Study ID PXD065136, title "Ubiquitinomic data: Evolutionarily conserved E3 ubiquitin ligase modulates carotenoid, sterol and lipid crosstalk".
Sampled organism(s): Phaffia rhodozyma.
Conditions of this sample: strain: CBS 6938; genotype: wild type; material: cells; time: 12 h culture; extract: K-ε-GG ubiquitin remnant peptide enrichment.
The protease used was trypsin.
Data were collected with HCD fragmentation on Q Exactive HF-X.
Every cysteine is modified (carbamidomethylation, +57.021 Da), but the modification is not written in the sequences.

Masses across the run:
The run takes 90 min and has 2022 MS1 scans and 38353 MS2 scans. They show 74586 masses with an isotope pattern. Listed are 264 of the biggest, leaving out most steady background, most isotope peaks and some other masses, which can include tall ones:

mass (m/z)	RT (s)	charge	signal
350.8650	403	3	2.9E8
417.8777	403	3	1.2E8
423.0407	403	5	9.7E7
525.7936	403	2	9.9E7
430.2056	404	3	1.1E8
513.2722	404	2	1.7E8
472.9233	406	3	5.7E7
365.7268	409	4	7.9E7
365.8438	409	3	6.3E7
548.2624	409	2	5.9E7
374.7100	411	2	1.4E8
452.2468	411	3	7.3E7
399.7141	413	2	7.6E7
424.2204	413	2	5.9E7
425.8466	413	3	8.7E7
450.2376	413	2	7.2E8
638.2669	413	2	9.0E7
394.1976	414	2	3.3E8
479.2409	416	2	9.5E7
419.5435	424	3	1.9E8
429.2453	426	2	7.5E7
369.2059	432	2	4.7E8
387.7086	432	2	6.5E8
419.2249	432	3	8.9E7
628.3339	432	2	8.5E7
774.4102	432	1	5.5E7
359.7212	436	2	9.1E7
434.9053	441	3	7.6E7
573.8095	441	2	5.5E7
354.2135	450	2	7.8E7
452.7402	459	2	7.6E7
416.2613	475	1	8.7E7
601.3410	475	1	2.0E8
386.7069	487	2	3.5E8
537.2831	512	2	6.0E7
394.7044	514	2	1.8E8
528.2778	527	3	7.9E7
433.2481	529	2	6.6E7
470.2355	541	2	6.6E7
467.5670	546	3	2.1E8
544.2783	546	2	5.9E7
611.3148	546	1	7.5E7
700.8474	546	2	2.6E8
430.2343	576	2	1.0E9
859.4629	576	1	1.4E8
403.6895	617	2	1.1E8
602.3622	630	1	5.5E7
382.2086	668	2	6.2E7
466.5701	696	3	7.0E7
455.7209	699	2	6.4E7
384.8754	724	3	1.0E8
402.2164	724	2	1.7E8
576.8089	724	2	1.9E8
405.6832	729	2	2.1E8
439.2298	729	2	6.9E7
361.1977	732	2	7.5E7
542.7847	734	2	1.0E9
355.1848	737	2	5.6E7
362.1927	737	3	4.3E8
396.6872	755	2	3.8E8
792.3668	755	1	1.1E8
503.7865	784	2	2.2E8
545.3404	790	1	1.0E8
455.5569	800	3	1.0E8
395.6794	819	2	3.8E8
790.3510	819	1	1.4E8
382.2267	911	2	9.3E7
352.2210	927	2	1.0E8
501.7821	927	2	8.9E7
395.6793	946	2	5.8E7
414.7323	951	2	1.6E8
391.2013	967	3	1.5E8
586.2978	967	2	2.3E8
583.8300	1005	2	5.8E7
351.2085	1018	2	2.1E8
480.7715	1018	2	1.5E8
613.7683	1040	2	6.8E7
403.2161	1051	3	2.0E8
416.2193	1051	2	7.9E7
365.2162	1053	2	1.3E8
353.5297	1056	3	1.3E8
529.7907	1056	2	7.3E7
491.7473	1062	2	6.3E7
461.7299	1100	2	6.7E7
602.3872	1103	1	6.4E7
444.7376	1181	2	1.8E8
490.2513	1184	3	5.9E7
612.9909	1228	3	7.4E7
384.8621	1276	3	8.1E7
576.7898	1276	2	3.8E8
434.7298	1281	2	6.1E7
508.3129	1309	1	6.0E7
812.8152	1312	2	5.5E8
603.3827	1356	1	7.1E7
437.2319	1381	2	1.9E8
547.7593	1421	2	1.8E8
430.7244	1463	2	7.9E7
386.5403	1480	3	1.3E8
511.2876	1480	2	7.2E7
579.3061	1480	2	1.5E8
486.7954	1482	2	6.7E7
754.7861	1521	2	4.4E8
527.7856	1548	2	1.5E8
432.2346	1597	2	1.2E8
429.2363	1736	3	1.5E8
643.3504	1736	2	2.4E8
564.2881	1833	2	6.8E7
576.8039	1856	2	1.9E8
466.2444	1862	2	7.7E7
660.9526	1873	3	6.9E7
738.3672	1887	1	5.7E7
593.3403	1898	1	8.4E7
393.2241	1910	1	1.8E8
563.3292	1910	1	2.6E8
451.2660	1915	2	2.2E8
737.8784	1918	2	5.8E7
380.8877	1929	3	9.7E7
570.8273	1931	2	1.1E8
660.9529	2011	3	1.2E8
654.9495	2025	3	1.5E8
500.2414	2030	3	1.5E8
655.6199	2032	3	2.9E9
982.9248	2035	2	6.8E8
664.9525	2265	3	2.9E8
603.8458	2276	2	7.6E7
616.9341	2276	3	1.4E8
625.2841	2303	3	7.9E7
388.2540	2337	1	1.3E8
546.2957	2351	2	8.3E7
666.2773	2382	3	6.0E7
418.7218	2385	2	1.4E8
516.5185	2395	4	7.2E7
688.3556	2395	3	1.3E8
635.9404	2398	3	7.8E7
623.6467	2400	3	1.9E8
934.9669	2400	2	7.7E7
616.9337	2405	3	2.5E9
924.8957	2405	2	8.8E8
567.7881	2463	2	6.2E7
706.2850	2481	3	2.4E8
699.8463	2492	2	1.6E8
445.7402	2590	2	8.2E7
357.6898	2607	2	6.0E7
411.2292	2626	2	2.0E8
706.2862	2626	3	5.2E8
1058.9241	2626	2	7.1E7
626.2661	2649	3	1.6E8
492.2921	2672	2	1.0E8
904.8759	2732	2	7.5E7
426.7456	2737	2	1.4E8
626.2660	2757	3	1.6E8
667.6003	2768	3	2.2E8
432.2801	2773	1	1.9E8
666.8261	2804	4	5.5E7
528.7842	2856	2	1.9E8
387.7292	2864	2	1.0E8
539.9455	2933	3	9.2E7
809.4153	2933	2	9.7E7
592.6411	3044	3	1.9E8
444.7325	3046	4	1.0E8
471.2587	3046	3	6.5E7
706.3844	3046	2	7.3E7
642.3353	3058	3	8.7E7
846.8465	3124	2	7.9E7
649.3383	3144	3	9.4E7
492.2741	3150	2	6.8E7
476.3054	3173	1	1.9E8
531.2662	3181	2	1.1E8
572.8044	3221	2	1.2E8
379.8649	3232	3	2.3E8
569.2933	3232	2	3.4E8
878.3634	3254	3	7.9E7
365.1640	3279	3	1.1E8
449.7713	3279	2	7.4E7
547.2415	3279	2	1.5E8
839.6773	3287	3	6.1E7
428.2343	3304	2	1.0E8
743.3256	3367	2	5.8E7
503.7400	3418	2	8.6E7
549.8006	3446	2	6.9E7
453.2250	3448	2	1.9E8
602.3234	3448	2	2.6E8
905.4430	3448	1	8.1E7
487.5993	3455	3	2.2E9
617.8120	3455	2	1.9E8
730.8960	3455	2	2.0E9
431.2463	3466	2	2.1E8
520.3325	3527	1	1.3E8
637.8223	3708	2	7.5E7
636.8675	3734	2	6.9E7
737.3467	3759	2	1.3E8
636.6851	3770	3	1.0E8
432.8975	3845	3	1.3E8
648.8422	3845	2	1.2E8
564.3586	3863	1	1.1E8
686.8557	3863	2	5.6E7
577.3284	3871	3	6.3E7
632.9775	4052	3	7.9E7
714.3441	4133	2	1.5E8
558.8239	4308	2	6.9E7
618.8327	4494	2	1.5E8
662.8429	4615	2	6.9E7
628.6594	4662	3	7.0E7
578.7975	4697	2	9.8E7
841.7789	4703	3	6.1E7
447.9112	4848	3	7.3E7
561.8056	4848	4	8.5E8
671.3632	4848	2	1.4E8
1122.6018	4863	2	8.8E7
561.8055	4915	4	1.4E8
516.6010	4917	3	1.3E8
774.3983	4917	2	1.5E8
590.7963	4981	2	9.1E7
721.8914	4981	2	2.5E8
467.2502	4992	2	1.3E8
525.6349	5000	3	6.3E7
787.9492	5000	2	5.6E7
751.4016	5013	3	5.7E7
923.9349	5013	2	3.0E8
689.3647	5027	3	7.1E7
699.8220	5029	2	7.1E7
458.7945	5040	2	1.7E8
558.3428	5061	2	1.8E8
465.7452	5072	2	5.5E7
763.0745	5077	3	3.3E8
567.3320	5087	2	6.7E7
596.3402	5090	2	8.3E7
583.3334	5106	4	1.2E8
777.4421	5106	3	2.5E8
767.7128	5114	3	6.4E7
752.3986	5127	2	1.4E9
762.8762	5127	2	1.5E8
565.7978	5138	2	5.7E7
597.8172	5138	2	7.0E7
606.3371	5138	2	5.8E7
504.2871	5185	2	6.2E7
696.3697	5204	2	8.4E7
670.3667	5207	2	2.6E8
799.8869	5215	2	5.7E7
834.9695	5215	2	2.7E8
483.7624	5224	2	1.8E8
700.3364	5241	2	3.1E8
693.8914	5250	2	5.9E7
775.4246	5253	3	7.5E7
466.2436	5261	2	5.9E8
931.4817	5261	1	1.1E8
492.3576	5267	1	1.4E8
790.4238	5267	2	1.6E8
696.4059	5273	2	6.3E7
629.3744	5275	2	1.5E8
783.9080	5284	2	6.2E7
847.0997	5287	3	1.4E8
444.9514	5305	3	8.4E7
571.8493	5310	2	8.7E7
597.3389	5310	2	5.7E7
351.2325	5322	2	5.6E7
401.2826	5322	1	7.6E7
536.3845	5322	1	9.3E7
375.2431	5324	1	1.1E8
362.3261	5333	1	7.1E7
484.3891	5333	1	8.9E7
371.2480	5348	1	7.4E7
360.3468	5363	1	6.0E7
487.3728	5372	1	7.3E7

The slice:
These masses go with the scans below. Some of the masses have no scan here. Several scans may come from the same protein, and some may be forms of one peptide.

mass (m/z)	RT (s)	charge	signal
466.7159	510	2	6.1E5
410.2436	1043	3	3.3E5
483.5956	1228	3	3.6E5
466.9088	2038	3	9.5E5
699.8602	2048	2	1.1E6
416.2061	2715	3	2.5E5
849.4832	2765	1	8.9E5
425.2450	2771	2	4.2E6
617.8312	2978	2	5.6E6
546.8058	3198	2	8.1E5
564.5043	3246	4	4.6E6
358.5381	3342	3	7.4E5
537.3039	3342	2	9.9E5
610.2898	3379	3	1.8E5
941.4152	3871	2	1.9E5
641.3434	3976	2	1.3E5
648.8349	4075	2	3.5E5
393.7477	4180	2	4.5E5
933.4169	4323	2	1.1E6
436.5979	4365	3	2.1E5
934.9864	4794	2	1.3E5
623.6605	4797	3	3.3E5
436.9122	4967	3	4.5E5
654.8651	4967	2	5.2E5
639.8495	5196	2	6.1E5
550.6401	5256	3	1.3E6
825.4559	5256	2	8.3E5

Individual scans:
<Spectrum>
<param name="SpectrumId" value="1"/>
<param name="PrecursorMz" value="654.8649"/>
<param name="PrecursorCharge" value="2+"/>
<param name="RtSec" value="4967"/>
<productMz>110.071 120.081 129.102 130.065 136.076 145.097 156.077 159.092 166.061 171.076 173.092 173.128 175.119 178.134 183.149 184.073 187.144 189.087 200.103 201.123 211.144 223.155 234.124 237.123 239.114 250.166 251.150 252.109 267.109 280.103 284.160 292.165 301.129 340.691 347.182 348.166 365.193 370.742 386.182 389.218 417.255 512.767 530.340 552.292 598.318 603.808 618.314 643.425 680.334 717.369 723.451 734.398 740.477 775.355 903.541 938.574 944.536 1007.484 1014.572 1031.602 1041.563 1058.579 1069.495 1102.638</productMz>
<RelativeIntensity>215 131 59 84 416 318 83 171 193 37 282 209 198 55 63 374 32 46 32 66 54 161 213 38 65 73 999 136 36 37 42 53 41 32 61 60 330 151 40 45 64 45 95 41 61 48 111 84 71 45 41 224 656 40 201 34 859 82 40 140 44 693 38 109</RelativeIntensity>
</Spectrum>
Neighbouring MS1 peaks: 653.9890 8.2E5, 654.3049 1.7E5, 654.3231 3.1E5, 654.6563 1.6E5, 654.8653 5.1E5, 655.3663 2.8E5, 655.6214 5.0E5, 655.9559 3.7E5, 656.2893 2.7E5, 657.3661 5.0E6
Assigned peaks: Imm-H = 110.071, Imm-Y = 136.076, Imm-W = 159.092, y1 = 175.119, int PL-CO = 183.149, int PL = 211.144, a2 = 223.155, b2 = 251.150, int HN = 252.109, b3-H2O = 347.182, b3-NH3 = 348.166, b3 = 365.193, y9^2+ = 598.318, y5-NH3 = 717.369, y5 = 734.398, y7 = 944.536, y8 = 1058.579
Call: LHNPLPWYLR [high, 99%]
Source protein: Endoplasmic reticulum ca-transporting P-type atpase (A0A0F7SXL9, Phaffia rhodozyma)

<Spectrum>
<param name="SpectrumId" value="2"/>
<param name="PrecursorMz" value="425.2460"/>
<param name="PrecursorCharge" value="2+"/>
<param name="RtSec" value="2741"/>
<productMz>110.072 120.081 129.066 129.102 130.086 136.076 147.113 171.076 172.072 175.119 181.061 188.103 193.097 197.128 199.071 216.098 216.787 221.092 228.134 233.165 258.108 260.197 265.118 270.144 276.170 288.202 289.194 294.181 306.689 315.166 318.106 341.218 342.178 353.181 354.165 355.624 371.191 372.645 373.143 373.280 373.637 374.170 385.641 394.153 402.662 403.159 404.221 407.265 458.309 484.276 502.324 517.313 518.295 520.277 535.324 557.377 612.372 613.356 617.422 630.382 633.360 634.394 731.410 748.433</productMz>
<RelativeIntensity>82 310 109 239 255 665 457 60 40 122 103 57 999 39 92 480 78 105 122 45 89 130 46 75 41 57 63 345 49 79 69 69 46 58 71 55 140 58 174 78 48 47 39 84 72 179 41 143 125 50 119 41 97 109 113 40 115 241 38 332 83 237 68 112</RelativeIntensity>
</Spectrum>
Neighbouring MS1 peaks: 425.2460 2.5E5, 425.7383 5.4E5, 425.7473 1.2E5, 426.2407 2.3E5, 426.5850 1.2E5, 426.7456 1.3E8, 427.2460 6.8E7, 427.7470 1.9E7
Assigned peaks: Imm-F = 120.081, y1-H2O = 129.102, y1-NH3 = 130.086, y1 = 147.113, a2 = 188.103, b2-NH3 = 199.071, b2 = 216.098, y2-H2O = 276.170, y2 = 294.181, b3 = 315.166, int VQL = 341.218, int NVQ = 342.178, y3 = 407.265, y4-H2O = 517.313, y4-NH3 = 518.295, y4 = 535.324, y5 = 634.394, y6-NH3 = 731.410, y6 = 748.433
Call: TNVQLFK [high, 99%]
Source protein: type I protein arginine methyltransferase (A0A0F7SP58, Phaffia rhodozyma)

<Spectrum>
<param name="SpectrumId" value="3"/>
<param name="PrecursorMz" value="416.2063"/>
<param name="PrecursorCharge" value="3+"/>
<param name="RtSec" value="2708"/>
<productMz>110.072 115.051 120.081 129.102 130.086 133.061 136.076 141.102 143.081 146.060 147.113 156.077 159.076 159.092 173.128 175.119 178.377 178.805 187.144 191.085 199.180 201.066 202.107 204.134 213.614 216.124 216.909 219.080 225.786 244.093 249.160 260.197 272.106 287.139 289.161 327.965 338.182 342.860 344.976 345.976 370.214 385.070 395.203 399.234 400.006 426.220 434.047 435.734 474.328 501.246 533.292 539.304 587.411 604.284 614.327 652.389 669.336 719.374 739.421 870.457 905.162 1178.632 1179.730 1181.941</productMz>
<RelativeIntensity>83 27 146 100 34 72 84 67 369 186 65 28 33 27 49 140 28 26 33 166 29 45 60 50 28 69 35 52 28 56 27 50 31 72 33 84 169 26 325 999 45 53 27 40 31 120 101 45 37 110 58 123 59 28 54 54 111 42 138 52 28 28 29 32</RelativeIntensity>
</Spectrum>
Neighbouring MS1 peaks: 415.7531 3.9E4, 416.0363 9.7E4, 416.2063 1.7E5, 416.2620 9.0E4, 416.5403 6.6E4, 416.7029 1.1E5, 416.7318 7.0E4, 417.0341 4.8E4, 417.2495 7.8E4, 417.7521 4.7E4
Assigned peaks: Imm-H = 110.072, y1 = 175.119, a2 = 191.085, y3^2+ = 213.614, b2 = 219.080, y2 = 289.161, y6^2+ = 370.214, y3 = 426.220, y7^2+ = 435.734, y4 = 539.304, y5 = 652.389, y6 = 739.421, y7 = 870.457
Call: SMGTMSLIHNR [high, 99%]
Source protein: DNA replication licensing factor MCM4 (A0A0F7SNT7, Phaffia rhodozyma)

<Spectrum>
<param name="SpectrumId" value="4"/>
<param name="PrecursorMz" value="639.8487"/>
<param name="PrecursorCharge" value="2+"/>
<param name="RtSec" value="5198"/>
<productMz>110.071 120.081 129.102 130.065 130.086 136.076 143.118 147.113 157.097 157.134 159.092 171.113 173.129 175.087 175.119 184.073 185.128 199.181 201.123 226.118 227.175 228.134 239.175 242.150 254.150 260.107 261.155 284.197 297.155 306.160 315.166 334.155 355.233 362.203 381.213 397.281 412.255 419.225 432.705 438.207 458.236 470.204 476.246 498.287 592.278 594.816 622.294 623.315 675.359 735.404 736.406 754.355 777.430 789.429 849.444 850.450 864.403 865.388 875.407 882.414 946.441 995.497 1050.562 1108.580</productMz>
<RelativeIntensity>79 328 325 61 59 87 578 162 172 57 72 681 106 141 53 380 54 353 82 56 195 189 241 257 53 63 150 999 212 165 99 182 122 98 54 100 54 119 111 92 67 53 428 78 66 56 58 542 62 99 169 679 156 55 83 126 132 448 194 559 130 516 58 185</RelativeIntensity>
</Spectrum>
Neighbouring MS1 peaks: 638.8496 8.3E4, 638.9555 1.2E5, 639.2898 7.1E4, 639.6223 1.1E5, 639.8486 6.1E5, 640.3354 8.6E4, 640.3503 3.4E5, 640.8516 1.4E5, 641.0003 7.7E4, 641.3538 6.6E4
Assigned peaks: Imm-F = 120.081, y1-H2O = 129.102, y1-NH3 = 130.086, a2 = 143.118, y1 = 147.113, b2 = 171.113, int IL-CO = 199.181, int IL = 227.175, int LQ = 242.150, int QM = 260.107, y2 = 261.155, b3 = 284.197, int LLQ = 355.233, y3 = 362.203, b4 = 397.281, y4 = 419.225, y8-H2O^2+ = 432.705, y5-H2O = 458.236, y5 = 476.246, y6 = 623.315, y7 = 754.355, y8-H2O = 864.403, y8-NH3 = 865.388, y8 = 882.414, y9 = 995.497, y10 = 1108.580
Call: GILLQMFGGTNK [high, 99%]
Source protein: DNA replication licensing factor MCM4 (A0A0F7SNT7, Phaffia rhodozyma)

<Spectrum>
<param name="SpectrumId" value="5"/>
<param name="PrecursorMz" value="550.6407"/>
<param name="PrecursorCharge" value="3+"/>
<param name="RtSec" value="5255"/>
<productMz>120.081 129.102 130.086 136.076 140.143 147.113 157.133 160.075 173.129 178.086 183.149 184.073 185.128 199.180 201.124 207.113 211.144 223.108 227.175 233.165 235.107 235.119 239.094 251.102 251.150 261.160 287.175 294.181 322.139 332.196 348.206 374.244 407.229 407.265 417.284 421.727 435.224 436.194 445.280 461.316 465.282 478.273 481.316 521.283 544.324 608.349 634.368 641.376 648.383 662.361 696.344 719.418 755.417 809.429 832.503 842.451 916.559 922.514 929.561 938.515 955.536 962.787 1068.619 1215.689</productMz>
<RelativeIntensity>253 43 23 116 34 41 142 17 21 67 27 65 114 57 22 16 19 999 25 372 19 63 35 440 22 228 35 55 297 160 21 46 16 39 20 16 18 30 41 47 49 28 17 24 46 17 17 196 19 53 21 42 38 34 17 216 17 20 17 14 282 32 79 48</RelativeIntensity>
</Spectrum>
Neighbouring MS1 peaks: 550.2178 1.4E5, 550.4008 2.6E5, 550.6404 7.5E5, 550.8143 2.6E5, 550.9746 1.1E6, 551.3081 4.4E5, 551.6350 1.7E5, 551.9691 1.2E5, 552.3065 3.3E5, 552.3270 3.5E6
Assigned peaks: Imm-F = 120.081, y1-H2O = 129.102, y1-NH3 = 130.086, Imm-Y = 136.076, y1 = 147.113, int AI-CO = 157.133, int LS-CO = 173.129, int AI = 185.128, int IL-CO = 199.180, int LS = 201.124, int YA-CO = 207.113, a2 = 223.108, int IL = 227.175, int IF-CO = 233.165, int YA = 235.107, int PH = 235.119, b2 = 251.102, int HL = 251.150, int IF = 261.160, y2 = 294.181, b3 = 322.139, int AIF = 332.196, int IFI = 374.244, a4 = 407.229, y3 = 407.265, y7^2+ = 421.727, b4 = 435.224, int SNPH = 436.194, int AIFI = 445.280, y8^2+ = 478.273, y4 = 544.324, y10^2+ = 608.349, y5 = 641.376, y6 = 755.417, y7 = 842.451, y8-NH3 = 938.515, y8 = 955.536, y9 = 1068.619, y10 = 1215.689
Call: SYAIFILSNPHLFK [high, 99%]
Source protein: type I protein arginine methyltransferase (A0A0F7SP58, Phaffia rhodozyma)

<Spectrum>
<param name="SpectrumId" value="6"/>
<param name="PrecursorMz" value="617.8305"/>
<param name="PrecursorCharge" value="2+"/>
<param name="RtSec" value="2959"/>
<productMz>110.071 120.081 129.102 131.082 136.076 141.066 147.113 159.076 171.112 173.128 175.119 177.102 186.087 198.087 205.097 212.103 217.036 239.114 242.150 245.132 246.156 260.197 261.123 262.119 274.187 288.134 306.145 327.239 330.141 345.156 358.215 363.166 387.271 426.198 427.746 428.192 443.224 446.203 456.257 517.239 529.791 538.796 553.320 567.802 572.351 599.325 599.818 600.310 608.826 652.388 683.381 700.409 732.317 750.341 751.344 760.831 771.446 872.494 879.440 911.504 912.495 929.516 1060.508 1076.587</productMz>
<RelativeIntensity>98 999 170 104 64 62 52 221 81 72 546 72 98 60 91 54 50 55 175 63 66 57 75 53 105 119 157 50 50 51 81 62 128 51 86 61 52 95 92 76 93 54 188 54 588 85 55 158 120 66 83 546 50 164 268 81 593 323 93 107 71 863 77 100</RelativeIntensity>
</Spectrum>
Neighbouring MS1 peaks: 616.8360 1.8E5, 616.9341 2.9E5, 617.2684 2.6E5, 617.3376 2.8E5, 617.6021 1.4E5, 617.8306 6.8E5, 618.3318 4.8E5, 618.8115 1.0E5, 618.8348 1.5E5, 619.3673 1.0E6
Assigned peaks: Imm-F = 120.081, a2 = 131.082, b2-H2O = 141.066, b2 = 159.076, y1 = 175.119, int GF-CO = 177.102, int QG = 186.087, int GF = 205.097, int QL = 242.150, int GFG = 262.119, y2 = 274.187, b3-H2O = 288.134, b3 = 306.145, b4-H2O = 345.156, b4 = 363.166, y3 = 387.271, y8-H2O^2+ = 427.746, b5-H2O = 446.203, y9-H2O^2+ = 456.257, b6-H2O = 517.239, y10-H2O^2+ = 529.791, y10^2+ = 538.796, y5 = 572.351, prec-H2O^2+ = 608.826, y6-NH3 = 683.381, y6 = 700.409, y7 = 771.446, y8 = 872.494, y9-H2O = 911.504, y9-NH3 = 912.495, y9 = 929.516, y10 = 1076.587
Call: TGFGTAQGQLVR [high, 99%]
Source protein: Endoplasmic reticulum ca-transporting P-type atpase (A0A0F7SXL9, Phaffia rhodozyma)

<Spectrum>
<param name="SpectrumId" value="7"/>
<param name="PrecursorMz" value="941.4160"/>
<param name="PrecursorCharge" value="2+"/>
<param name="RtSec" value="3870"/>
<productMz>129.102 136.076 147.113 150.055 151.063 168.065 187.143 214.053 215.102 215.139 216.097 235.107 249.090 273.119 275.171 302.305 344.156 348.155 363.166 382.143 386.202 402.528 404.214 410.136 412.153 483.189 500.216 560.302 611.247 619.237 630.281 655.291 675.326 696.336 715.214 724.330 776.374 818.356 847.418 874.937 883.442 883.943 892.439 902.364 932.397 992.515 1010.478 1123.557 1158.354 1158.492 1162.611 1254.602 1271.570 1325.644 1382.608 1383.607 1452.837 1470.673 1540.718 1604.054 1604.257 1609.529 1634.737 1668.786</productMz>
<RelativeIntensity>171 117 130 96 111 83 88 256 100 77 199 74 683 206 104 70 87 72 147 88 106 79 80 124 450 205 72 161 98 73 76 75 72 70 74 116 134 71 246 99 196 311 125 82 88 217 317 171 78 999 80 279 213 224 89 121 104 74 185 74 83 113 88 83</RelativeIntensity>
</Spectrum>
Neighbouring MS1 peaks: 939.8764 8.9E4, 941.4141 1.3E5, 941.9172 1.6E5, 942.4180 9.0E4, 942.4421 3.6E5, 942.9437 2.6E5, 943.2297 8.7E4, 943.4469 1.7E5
Assigned peaks: y1-H2O = 129.102, Imm-Y = 136.076, y1 = 147.113, b2 = 249.090, b3-CH4SO = 348.155, int YAQ = 363.166, int M(+15.99)YA = 382.143, b3 = 412.153, b4 = 483.189, b5 = 611.247, int PENYD = 619.237, y5 = 655.291, a6 = 696.336, b6 = 724.330, y6 = 818.356, y7 = 932.397, y9 = 1158.492, y10 = 1271.570, y11-NH3 = 1382.608, y11-NH3 13C = 1383.607, y12 = 1470.673
Call: TM(+15.99)YAQLPENYDETYK [high, 99%]
Source protein: Endoplasmic reticulum ca-transporting P-type atpase (A0A0F7SXL9, Phaffia rhodozyma)

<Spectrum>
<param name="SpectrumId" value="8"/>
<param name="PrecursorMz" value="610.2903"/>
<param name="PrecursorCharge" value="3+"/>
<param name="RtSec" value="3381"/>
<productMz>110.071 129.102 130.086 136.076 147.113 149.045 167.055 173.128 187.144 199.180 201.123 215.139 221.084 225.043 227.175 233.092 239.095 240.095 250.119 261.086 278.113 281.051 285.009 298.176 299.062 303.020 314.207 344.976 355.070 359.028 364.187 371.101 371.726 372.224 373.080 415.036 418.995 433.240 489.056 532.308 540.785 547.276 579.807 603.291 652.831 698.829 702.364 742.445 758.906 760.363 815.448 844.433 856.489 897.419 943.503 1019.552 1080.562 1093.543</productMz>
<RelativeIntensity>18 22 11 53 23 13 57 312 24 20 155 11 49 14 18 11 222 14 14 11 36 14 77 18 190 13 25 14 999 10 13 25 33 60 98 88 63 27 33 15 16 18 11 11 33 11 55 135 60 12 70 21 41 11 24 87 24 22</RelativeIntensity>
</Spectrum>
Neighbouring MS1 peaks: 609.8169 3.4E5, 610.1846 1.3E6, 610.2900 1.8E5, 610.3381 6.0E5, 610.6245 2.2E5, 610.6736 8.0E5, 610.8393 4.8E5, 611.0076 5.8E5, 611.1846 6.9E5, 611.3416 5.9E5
Assigned peaks: Imm-H = 110.071, Imm-Y = 136.076, a2 = 187.144, b2 = 215.139, y9^2+ = 547.276, y12^2+ = 698.829, y6 = 760.363, y7 = 897.419, y9 = 1093.543
Call: ITSMSSEPVHTFSYSR [fairly high, 90%]
Source protein: Endoplasmic reticulum ca-transporting P-type atpase (A0A0F7SXL9, Phaffia rhodozyma)

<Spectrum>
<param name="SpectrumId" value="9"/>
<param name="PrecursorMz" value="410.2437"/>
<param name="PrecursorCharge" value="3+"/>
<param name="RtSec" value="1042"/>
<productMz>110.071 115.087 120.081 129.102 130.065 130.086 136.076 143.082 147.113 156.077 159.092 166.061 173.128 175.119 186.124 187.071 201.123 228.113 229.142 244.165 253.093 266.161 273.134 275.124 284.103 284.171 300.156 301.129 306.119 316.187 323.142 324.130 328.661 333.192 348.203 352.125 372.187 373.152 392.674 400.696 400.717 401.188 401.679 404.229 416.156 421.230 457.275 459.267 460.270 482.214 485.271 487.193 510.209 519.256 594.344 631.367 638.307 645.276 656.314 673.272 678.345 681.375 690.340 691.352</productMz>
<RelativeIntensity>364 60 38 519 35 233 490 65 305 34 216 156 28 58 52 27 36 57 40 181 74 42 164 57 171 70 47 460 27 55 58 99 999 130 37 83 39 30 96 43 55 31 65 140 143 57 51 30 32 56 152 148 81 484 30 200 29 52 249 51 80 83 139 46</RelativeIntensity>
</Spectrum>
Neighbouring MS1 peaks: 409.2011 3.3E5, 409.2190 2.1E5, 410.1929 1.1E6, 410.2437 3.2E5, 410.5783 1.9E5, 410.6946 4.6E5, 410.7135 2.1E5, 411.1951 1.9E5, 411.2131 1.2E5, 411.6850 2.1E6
Assigned peaks: Imm-H = 110.071, y1-H2O = 129.102, y1-NH3 = 130.086, y1 = 147.113, b2 = 186.124, y2-H2O = 266.161, y2 = 284.171, y5^2+ = 316.187, b4 = 372.187, y3 = 421.230, a5 = 457.275, b5 = 485.271, y5 = 631.367
Call: GKGEIIPLHHK [high, 99%]
Source protein: Endoplasmic reticulum ca-transporting P-type atpase (A0A0F7SXL9, Phaffia rhodozyma)

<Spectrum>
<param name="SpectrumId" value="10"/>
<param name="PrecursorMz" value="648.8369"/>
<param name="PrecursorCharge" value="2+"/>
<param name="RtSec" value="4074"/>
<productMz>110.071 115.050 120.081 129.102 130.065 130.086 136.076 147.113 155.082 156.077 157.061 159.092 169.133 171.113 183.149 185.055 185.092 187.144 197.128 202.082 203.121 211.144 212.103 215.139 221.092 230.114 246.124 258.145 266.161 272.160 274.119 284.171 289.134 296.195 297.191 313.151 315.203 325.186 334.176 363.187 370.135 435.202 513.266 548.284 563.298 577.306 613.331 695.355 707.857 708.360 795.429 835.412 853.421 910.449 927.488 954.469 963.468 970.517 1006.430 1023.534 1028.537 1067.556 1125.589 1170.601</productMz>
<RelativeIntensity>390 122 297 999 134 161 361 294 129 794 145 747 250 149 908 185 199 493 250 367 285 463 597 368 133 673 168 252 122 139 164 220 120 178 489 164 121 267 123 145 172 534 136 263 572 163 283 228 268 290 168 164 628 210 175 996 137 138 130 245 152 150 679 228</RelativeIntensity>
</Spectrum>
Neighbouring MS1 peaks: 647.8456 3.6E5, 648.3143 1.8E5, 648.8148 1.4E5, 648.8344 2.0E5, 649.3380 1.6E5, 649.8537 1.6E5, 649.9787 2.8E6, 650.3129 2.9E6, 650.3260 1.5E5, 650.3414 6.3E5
Assigned peaks: Imm-F = 120.081, y1-H2O = 129.102, y1-NH3 = 130.086, y1 = 147.113, b3-H2O = 212.103, b3 = 230.114, y2-NH3 = 258.145, int ITG = 272.160, b4-H2O = 325.186, y3 = 435.202, y4 = 548.284, y5 = 695.355, y7-H2O = 835.412, y7 = 853.421, y8 = 954.469, y9 = 1067.556
Call: GATITGTFLCQK [high, 99%]
Source protein: type I protein arginine methyltransferase (A0A0F7SP58, Phaffia rhodozyma)

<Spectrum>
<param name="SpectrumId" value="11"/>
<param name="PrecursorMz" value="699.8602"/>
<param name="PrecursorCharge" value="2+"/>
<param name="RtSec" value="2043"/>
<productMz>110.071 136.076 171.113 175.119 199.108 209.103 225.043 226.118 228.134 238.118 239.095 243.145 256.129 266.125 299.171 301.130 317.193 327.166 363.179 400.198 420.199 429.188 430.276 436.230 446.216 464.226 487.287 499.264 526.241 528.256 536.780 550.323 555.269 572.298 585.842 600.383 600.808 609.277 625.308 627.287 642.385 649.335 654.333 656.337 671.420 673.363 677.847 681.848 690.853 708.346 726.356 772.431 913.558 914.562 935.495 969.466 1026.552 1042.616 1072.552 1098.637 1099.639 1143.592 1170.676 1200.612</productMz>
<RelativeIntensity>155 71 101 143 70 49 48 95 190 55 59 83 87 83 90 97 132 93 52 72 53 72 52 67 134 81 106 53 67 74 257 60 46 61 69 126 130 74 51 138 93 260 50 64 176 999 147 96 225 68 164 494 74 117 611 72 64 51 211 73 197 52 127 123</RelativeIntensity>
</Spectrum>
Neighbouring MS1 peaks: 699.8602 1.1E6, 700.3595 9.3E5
Assigned peaks: Imm-H = 110.071, Imm-Y = 136.076, a2 = 171.113, y1 = 175.119, b2 = 199.108, int AH = 209.103, int PGA = 226.118, a3 = 228.134, b3-H2O = 238.118, b3 = 256.129, int GAH = 266.125, a4 = 299.171, int HY = 301.130, b4 = 327.166, int PGAH = 363.179, int HYV = 400.198, int GAHY = 429.188, a5 = 436.230, b5-H2O = 446.216, b5 = 464.226, int PGAHY = 526.241, y9^2+ = 536.780, y10^2+ = 572.298, y11^2+ = 600.808, b6-H2O = 609.277, int PGAHYV = 625.308, b6 = 627.287, y12^2+ = 649.335, y6-NH3 = 656.337, y6 = 673.363, prec-H2O^2+ = 690.853, b7-H2O = 708.346, b7 = 726.356, y7 = 772.431, y8 = 935.495, y9 = 1072.552, y10 = 1143.592, y11 = 1200.612
Call: TPGAHYVPLSNSR [high, 99%]
Source protein: DNA replication licensing factor MCM4 (A0A0F7SNT7, Phaffia rhodozyma)

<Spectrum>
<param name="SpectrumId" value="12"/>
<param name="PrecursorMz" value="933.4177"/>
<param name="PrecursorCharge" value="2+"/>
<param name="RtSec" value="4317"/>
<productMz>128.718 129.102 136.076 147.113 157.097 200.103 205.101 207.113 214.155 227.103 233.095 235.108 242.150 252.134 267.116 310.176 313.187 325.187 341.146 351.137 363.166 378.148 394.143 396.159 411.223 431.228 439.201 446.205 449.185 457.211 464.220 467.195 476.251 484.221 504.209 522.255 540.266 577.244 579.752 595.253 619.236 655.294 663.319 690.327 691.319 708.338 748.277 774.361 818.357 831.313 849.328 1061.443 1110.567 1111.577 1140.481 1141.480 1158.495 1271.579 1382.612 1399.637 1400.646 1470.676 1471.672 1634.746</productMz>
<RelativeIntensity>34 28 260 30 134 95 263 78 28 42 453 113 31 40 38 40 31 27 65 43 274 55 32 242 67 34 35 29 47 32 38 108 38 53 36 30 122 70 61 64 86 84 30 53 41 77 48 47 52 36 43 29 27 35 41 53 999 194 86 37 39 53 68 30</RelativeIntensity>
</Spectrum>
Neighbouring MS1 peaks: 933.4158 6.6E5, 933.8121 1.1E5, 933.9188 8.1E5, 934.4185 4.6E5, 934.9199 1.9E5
Relative to scan 7, this peptide measures about 16.00 Da lighter. Shared peaks include that scan's y1, y5, y6, y9, y10 and y12. Moved by the same mass: that scan's b2 to 233.095, b3 to 396.159, b4 to 467.195, b5 to 595.253, b6 to 708.338.
Assigned peaks: y1-H2O = 129.102, Imm-Y = 136.076, y1 = 147.113, int AQ = 200.103, a2 = 205.101, int YA-CO = 207.113, int QL-CO = 214.155, int PE = 227.103, b2 = 233.095, int YA = 235.108, int QL = 242.150, y2 = 310.176, int AQL = 313.187, int PEN = 341.146, int YAQ = 363.166, b3-H2O = 378.148, b3 = 396.159, y3 = 411.223, a4 = 439.201, b4-H2O = 449.185, b4 = 467.195, int YAQL = 476.251, int PENY = 504.209, y4-H2O = 522.255, y4 = 540.266, b5-H2O = 577.244, y9^2+ = 579.752, b5 = 595.253, int PENYD = 619.236, y5 = 655.294, b6-H2O = 690.327, b6-NH3 = 691.319, b6 = 708.338, int PENYDE = 748.277, y6 = 818.357, y8 = 1061.443, y9-H2O = 1140.481, y9-H2O 13C = 1141.480, y9 = 1158.495, y10 = 1271.579, y11-NH3 = 1382.612, y11 = 1399.637, y11 13C = 1400.646, y12 = 1470.676, y12 13C = 1471.672
Call: TMYAQLPENYDETYK [high, 99%]
Source protein: Endoplasmic reticulum ca-transporting P-type atpase (A0A0F7SXL9, Phaffia rhodozyma)

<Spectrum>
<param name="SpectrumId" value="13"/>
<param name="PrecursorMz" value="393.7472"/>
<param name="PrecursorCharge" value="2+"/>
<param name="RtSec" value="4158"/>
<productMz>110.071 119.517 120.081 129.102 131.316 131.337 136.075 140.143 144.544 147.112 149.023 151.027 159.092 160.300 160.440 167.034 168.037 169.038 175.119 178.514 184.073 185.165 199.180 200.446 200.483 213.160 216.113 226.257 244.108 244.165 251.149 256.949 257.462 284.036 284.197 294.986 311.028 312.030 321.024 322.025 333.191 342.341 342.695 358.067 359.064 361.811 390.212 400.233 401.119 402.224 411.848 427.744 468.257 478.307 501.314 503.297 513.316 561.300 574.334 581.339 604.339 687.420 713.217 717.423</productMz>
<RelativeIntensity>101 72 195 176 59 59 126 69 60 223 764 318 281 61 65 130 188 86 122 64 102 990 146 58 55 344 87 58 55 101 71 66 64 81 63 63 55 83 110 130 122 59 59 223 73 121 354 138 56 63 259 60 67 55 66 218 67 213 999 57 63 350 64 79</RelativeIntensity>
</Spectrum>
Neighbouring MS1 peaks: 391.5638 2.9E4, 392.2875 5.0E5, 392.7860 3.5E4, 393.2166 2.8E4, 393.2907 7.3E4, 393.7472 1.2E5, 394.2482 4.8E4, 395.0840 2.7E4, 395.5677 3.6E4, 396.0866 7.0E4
Assigned peaks: y1-H2O = 129.102, y1 = 147.112, Imm-W = 159.092, a2 = 185.165, b2 = 213.160, b3 = 284.197, y2 = 333.191, y3 = 390.212, y4 = 503.297, y5 = 574.334, y6 = 687.420
Call: VLALGWK [high, 99%]
Source protein: Endoplasmic reticulum ca-transporting P-type atpase (A0A0F7SXL9, Phaffia rhodozyma)

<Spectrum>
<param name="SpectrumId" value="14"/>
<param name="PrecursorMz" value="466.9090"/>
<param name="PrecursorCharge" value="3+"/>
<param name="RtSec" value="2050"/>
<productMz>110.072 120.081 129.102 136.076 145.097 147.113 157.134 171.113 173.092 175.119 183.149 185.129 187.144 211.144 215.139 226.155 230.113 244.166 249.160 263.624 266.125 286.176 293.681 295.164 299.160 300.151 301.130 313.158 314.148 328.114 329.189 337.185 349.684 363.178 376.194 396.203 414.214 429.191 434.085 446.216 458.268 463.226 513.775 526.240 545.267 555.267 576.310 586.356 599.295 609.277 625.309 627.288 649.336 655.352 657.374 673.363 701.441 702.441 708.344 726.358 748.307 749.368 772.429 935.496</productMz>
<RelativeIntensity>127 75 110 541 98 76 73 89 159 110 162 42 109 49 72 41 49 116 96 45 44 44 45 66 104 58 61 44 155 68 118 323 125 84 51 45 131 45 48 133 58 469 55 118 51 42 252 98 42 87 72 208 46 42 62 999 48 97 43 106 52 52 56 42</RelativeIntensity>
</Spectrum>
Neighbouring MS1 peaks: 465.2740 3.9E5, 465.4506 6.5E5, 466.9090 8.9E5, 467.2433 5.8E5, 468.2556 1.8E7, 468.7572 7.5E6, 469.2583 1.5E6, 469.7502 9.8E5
The same neutral mass as scan 11, at another charge and at about the same time. The peaks in common include scan 11's b6, b7, y1, y6, y7, y8 and y12^2+.
Assigned peaks: Imm-H = 110.072, Imm-Y = 136.076, a2 = 171.113, y1 = 175.119, int PL-CO = 183.149, int PL = 211.144, int GAH = 266.125, int HY = 301.130, b6^2+ = 314.148, y6^2+ = 337.185, int PGAH = 363.178, y3 = 376.194, int GAHY = 429.191, b5-H2O = 446.216, y4 = 463.226, int PGAHY = 526.240, y5 = 576.310, a6 = 599.295, b6-H2O = 609.277, int PGAHYV = 625.309, b6 = 627.288, y12^2+ = 649.336, y6-H2O = 655.352, y6 = 673.363, b7-H2O = 708.344, b7 = 726.358, y7 = 772.429, y8 = 935.496
Call: TPGAHYVPLSNSR [high, 99%]
Source protein: DNA replication licensing factor MCM4 (A0A0F7SNT7, Phaffia rhodozyma)

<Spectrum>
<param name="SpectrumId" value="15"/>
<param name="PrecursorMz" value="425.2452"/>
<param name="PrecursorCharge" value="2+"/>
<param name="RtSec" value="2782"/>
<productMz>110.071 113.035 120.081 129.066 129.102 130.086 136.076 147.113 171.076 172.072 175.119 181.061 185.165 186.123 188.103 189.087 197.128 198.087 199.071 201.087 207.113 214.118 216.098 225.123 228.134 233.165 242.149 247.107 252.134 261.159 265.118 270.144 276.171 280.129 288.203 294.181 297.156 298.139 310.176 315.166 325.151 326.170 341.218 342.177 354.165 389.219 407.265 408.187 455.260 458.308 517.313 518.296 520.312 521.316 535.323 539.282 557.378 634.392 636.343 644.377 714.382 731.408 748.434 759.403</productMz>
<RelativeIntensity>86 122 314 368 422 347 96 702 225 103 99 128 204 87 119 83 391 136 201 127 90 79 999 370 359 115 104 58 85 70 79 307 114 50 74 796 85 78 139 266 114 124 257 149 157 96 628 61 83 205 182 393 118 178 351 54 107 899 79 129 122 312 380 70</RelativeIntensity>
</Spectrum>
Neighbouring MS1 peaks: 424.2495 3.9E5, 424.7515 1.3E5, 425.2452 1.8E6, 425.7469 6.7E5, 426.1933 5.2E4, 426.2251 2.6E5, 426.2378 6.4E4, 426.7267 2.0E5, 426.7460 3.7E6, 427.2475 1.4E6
The same precursor as scan 2. The peaks in common include scan 2's b2, b3, y1, y2, y3, y4, y5 and y6.
Assigned peaks: Imm-F = 120.081, y1-H2O = 129.102, y1-NH3 = 130.086, y1 = 147.113, int NV-CO = 186.123, a2 = 188.103, b2-H2O = 198.087, b2-NH3 = 199.071, int NV = 214.118, b2 = 216.098, int VQ = 228.134, int LF-CO = 233.165, int QL = 242.149, int LF = 261.159, y2-H2O = 276.171, y2 = 294.181, b3-H2O = 297.156, b3-NH3 = 298.139, b3 = 315.166, int VQL = 341.218, int NVQ = 342.177, int QLF = 389.219, y3 = 407.265, int NVQL = 455.260, y4-H2O = 517.313, y4-NH3 = 518.296, y4 = 535.323, b5-NH3 = 539.282, y5 = 634.392, y6-NH3 = 731.408, y6 = 748.434
Call: TNVQLFK [high, 99%]
Source protein: type I protein arginine methyltransferase (A0A0F7SP58, Phaffia rhodozyma)

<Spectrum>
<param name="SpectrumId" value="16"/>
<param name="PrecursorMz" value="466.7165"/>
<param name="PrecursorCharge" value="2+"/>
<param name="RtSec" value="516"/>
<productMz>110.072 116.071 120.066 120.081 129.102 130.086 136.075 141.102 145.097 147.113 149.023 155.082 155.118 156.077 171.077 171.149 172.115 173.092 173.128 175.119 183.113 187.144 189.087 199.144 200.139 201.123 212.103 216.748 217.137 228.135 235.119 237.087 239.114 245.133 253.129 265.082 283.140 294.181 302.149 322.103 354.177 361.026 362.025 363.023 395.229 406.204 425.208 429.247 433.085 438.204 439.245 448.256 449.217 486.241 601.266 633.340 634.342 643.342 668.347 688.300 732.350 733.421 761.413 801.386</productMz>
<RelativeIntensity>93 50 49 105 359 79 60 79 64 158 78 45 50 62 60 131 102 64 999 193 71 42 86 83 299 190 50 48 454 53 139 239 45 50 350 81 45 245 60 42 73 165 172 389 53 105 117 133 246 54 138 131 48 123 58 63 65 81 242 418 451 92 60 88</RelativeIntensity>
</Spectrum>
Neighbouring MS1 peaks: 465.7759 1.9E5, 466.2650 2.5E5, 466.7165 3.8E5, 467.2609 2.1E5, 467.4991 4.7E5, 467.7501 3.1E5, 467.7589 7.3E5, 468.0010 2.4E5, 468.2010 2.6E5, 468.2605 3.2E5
Assigned peaks: Imm-H = 110.072, y1 = 175.119, a2 = 217.137, b2 = 245.133, y4 = 486.241, y5 = 601.266, y6 = 688.300, y7 = 801.386
Call: MLSDSSHR [fairly high, 85%]
Source protein: Endoplasmic reticulum ca-transporting P-type atpase (A0A0F7SXL9, Phaffia rhodozyma)

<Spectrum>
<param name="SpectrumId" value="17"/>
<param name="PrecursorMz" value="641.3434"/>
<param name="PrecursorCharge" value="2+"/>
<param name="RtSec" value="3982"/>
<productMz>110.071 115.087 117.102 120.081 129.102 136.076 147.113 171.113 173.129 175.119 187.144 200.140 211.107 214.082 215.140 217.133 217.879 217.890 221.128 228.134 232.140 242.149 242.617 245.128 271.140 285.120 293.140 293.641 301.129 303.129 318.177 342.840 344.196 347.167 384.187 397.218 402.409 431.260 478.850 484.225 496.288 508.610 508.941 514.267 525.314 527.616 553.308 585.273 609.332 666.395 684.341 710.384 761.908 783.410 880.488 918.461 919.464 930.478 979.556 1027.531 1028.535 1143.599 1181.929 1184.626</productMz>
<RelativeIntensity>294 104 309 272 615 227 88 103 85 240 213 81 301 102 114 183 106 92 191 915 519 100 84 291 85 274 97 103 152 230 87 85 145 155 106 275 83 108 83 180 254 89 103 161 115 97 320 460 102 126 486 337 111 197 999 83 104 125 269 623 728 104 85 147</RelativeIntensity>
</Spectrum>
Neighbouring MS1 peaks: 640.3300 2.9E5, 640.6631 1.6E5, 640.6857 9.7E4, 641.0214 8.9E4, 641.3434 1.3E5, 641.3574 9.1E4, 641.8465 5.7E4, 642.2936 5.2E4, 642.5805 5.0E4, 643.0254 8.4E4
Assigned peaks: Imm-Y = 136.076, y1 = 175.119, b3-H2O = 214.082, int AVG = 228.134, b4-H2O = 285.120, b4 = 303.129, b5-H2O = 384.187, y5 = 609.332, y6 = 710.384, y8 = 880.488, y9 = 979.556
Call: GSSAVGLTAYVTR [fairly high, 90%]
Source protein: DNA replication licensing factor MCM4 (A0A0F7SNT7, Phaffia rhodozyma)

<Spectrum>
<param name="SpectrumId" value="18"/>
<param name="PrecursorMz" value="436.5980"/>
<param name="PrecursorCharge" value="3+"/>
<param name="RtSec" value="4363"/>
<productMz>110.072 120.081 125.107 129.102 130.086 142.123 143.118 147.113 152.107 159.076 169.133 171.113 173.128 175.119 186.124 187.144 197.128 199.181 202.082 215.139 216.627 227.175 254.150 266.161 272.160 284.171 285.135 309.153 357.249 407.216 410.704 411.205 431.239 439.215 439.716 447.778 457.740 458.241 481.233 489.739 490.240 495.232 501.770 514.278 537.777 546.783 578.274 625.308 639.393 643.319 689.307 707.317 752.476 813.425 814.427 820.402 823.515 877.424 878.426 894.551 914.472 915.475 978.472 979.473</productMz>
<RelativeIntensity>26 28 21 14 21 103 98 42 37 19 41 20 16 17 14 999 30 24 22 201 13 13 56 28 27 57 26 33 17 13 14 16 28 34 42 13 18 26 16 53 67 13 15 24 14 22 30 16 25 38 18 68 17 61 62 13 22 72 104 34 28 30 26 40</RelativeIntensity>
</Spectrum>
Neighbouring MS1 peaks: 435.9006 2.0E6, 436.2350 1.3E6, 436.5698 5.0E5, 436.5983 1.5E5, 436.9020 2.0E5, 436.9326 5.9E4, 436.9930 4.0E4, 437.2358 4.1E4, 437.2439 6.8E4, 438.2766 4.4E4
Assigned peaks: Imm-H = 110.072, a2 = 173.128, y1 = 175.119, y8^2+ = 447.778, y5 = 639.393, y6 = 752.476, y7 = 823.515, y8 = 894.551
Call: LSNVAAITHIIR [fairly high, 90%]
Source protein: Endoplasmic reticulum ca-transporting P-type atpase (A0A0F7SXL9, Phaffia rhodozyma)
Looks chimeric with: TILTGIEM(+15.99)FHK/3 at m/z 435.90, with y1 = 147.113, b2 = 215.139, y2 = 284.171, y3 = 431.239, y4 = 578.274, y5 = 707.317, y6 = 820.402, y7 = 877.424, y8 = 978.472

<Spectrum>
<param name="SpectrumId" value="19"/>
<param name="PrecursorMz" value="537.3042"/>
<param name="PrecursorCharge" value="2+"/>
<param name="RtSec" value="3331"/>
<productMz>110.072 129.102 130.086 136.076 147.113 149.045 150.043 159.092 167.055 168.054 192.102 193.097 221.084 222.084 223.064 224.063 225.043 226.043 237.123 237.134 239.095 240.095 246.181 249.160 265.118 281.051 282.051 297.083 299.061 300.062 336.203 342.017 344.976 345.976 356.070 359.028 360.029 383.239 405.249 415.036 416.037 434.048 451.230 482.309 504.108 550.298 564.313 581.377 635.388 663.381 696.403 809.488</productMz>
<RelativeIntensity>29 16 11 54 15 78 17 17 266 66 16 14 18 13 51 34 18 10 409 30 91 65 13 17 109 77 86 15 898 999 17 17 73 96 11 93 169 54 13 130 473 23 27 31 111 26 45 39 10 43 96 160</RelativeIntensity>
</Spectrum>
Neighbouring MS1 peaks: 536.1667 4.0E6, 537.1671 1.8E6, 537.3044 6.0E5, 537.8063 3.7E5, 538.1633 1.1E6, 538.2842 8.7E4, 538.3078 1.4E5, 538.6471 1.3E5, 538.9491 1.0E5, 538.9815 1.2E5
Assigned peaks: Imm-H = 110.072, y1-H2O = 129.102, y1-NH3 = 130.086, Imm-Y = 136.076, y1 = 147.113, a2 = 237.123, y2 = 246.181, b2 = 265.118, y3 = 383.239, y7^2+ = 405.249, y4 = 482.309, y5 = 581.377, y6 = 696.403, y7 = 809.488
Call: TYLDVVHVK [high, 99%]
Source protein: DNA replication licensing factor MCM4 (A0A0F7SNT7, Phaffia rhodozyma)

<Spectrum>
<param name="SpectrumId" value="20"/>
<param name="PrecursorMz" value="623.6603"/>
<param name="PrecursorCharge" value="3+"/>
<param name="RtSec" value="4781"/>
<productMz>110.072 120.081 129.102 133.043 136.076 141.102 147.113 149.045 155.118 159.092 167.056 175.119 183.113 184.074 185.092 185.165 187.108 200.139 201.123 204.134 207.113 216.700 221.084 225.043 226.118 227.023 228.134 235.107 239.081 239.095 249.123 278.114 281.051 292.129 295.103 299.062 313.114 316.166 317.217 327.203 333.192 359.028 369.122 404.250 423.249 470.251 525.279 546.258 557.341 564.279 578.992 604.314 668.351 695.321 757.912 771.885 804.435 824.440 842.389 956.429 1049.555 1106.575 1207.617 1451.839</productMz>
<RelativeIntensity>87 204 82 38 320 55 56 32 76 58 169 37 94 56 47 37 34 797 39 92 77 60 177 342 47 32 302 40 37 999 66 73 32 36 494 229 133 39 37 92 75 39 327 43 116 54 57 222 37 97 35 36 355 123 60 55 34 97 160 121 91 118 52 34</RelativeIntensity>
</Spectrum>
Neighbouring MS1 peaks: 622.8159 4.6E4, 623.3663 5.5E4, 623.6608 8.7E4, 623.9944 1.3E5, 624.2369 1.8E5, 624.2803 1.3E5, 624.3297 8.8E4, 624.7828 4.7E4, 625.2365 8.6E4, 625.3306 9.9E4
Assigned peaks: Imm-H = 110.072, Imm-F = 120.081, y1-H2O = 129.102, y1 = 147.113, Imm-W = 159.092, a2 = 200.139, b2 = 228.134, y2-NH3 = 316.166, b3 = 327.203, y2 = 333.192, y3 = 470.251, y9^2+ = 525.279, y11^2+ = 604.314, y5 = 668.351, y14^2+ = 771.885, y7 = 824.440, y9 = 1049.555, y10 = 1106.575, y11 = 1207.617
Call: NIVSFTTGPQGVPTHWK [high, 99%]
Source protein: type I protein arginine methyltransferase (A0A0F7SP58, Phaffia rhodozyma)
Looks chimeric with: GAYNFMCSLGK/2 at m/z 624.28, with y2 = 204.134, b3 = 292.129, y3 = 317.217, y4 = 404.250, y5 = 564.279, y6 = 695.321, y7 = 842.389, y8 = 956.429

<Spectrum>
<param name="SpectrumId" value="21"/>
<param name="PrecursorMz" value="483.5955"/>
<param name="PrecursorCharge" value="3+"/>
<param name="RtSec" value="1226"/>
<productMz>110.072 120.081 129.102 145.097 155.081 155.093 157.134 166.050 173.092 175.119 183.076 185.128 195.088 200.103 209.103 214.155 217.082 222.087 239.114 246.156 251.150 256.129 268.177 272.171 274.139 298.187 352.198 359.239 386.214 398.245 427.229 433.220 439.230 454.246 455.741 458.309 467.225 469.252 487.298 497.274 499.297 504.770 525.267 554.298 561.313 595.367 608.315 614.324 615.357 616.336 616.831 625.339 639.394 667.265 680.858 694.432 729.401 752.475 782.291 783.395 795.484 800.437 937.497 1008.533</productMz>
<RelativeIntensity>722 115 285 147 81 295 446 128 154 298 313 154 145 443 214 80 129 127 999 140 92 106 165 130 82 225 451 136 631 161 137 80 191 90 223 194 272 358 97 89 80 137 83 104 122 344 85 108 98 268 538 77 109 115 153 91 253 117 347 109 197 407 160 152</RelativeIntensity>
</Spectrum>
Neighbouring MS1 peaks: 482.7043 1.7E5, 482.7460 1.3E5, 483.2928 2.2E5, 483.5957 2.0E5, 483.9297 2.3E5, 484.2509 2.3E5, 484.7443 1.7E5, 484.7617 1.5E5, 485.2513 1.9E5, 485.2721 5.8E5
Assigned peaks: Imm-H = 110.072, y1 = 175.119, b2-NH3 = 183.076, b2 = 200.103, y2 = 246.156, y3 = 359.239, y8^2+ = 469.252, y4 = 487.298, y9^2+ = 504.770, y10^2+ = 561.313, y5 = 615.357, y11-NH3^2+ = 616.831, y11^2+ = 625.339, y12-NH3^2+ = 680.858, y6 = 729.401, y7 = 800.437, y8 = 937.497, y9 = 1008.533
Call: AQQLAHANQQIAR [high, 99%]
Source protein: Endoplasmic reticulum ca-transporting P-type atpase (A0A0F7SXL9, Phaffia rhodozyma)
Looks chimeric with: TATVHAVIR/2 at m/z 484.29, with b2 = 173.092, b3 = 274.139, y4 = 458.309, y5 = 595.367, y6 = 694.432, y7 = 795.484

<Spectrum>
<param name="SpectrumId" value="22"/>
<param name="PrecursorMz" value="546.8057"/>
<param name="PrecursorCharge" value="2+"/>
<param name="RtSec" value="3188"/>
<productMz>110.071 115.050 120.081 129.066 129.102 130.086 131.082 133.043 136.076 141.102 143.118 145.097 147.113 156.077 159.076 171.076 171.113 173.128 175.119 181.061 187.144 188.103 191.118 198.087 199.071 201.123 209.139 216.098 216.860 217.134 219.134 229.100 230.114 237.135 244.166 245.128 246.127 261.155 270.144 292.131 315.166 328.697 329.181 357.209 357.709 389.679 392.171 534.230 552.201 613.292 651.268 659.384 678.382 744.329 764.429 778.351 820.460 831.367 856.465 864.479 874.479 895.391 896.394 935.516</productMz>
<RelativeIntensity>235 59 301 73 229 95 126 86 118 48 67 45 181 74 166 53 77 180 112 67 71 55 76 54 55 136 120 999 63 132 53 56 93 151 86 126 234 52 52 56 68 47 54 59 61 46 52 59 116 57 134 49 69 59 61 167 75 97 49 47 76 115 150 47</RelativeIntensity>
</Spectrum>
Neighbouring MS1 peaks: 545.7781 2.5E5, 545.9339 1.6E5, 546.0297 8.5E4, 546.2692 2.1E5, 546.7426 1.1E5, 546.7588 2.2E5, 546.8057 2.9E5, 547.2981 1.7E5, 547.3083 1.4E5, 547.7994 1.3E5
Assigned peaks: y1-H2O = 129.102, y1-NH3 = 130.086, Imm-Y = 136.076, y1 = 147.113, a2 = 188.103, b2-H2O = 198.087, b2-NH3 = 199.071, b2 = 216.098, y2 = 261.155, b3 = 329.181, y6 = 764.429
Call: SQILQYVNK [low, 60%]
Source protein: DNA replication licensing factor MCM4 (A0A0F7SNT7, Phaffia rhodozyma), if the peptide is right

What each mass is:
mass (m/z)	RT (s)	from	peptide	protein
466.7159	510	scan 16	MLSDSSHR	Endoplasmic reticulum ca-transporting P-type atpase (A0A0F7SXL9)
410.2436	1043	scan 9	GKGEIIPLHHK	Endoplasmic reticulum ca-transporting P-type atpase (A0A0F7SXL9)
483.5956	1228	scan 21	AQQLAHANQQIAR	Endoplasmic reticulum ca-transporting P-type atpase (A0A0F7SXL9)
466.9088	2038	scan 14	TPGAHYVPLSNSR	DNA replication licensing factor MCM4 (A0A0F7SNT7)
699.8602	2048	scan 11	TPGAHYVPLSNSR	DNA replication licensing factor MCM4 (A0A0F7SNT7)
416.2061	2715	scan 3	SMGTMSLIHNR	DNA replication licensing factor MCM4 (A0A0F7SNT7)
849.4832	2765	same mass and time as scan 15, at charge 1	TNVQLFK	type I protein arginine methyltransferase (A0A0F7SP58)
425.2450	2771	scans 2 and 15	TNVQLFK	type I protein arginine methyltransferase (A0A0F7SP58)
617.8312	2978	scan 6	TGFGTAQGQLVR	Endoplasmic reticulum ca-transporting P-type atpase (A0A0F7SXL9)
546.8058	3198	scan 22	SQILQYVNK (uncertain)	DNA replication licensing factor MCM4 (A0A0F7SNT7), if the peptide is right
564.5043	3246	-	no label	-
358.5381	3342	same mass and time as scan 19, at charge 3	TYLDVVHVK	DNA replication licensing factor MCM4 (A0A0F7SNT7)
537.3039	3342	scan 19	TYLDVVHVK	DNA replication licensing factor MCM4 (A0A0F7SNT7)
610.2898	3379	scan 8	ITSMSSEPVHTFSYSR	Endoplasmic reticulum ca-transporting P-type atpase (A0A0F7SXL9)
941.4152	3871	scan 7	TM(+15.99)YAQLPENYDETYK	Endoplasmic reticulum ca-transporting P-type atpase (A0A0F7SXL9)
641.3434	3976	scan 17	GSSAVGLTAYVTR	DNA replication licensing factor MCM4 (A0A0F7SNT7)
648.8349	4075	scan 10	GATITGTFLCQK	type I protein arginine methyltransferase (A0A0F7SP58)
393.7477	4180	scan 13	VLALGWK	Endoplasmic reticulum ca-transporting P-type atpase (A0A0F7SXL9)
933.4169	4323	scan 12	TMYAQLPENYDETYK	Endoplasmic reticulum ca-transporting P-type atpase (A0A0F7SXL9)
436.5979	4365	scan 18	LSNVAAITHIIR	Endoplasmic reticulum ca-transporting P-type atpase (A0A0F7SXL9)
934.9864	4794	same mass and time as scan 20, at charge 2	NIVSFTTGPQGVPTHWK	type I protein arginine methyltransferase (A0A0F7SP58)
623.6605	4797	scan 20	NIVSFTTGPQGVPTHWK	type I protein arginine methyltransferase (A0A0F7SP58)
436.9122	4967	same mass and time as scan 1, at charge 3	LHNPLPWYLR	Endoplasmic reticulum ca-transporting P-type atpase (A0A0F7SXL9)
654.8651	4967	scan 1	LHNPLPWYLR	Endoplasmic reticulum ca-transporting P-type atpase (A0A0F7SXL9)
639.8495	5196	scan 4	GILLQMFGGTNK	DNA replication licensing factor MCM4 (A0A0F7SNT7)
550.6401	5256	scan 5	SYAIFILSNPHLFK	type I protein arginine methyltransferase (A0A0F7SP58)
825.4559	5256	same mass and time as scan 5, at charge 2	SYAIFILSNPHLFK	type I protein arginine methyltransferase (A0A0F7SP58)

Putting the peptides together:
- Scans 1, 6, 7, 8, 9, 12, 13, 16, 18 and 21: 9 peptides of Endoplasmic reticulum ca-transporting P-type atpase (A0A0F7SXL9, Phaffia rhodozyma). These scans cover residues 15-24, 106-132, 378-389, 627-641, 650-656, 700-707, 902-914 and 958-969 of its 1219 residues.
- Scans 2, 5, 10, 15 and 20: 4 peptides of type I protein arginine methyltransferase (A0A0F7SP58, Phaffia rhodozyma). These scans cover residues 10-23, 259-275, 290-301 and 332-338 of its 340 residues.
- Scans 3, 4, 11, 14, 17 and 19: 5 peptides of DNA replication licensing factor MCM4 (A0A0F7SNT7, Phaffia rhodozyma). These scans cover residues 187-199, 369-379, 450-458, 547-558 and 608-620 of its 945 residues. Scan 22 may belong here too.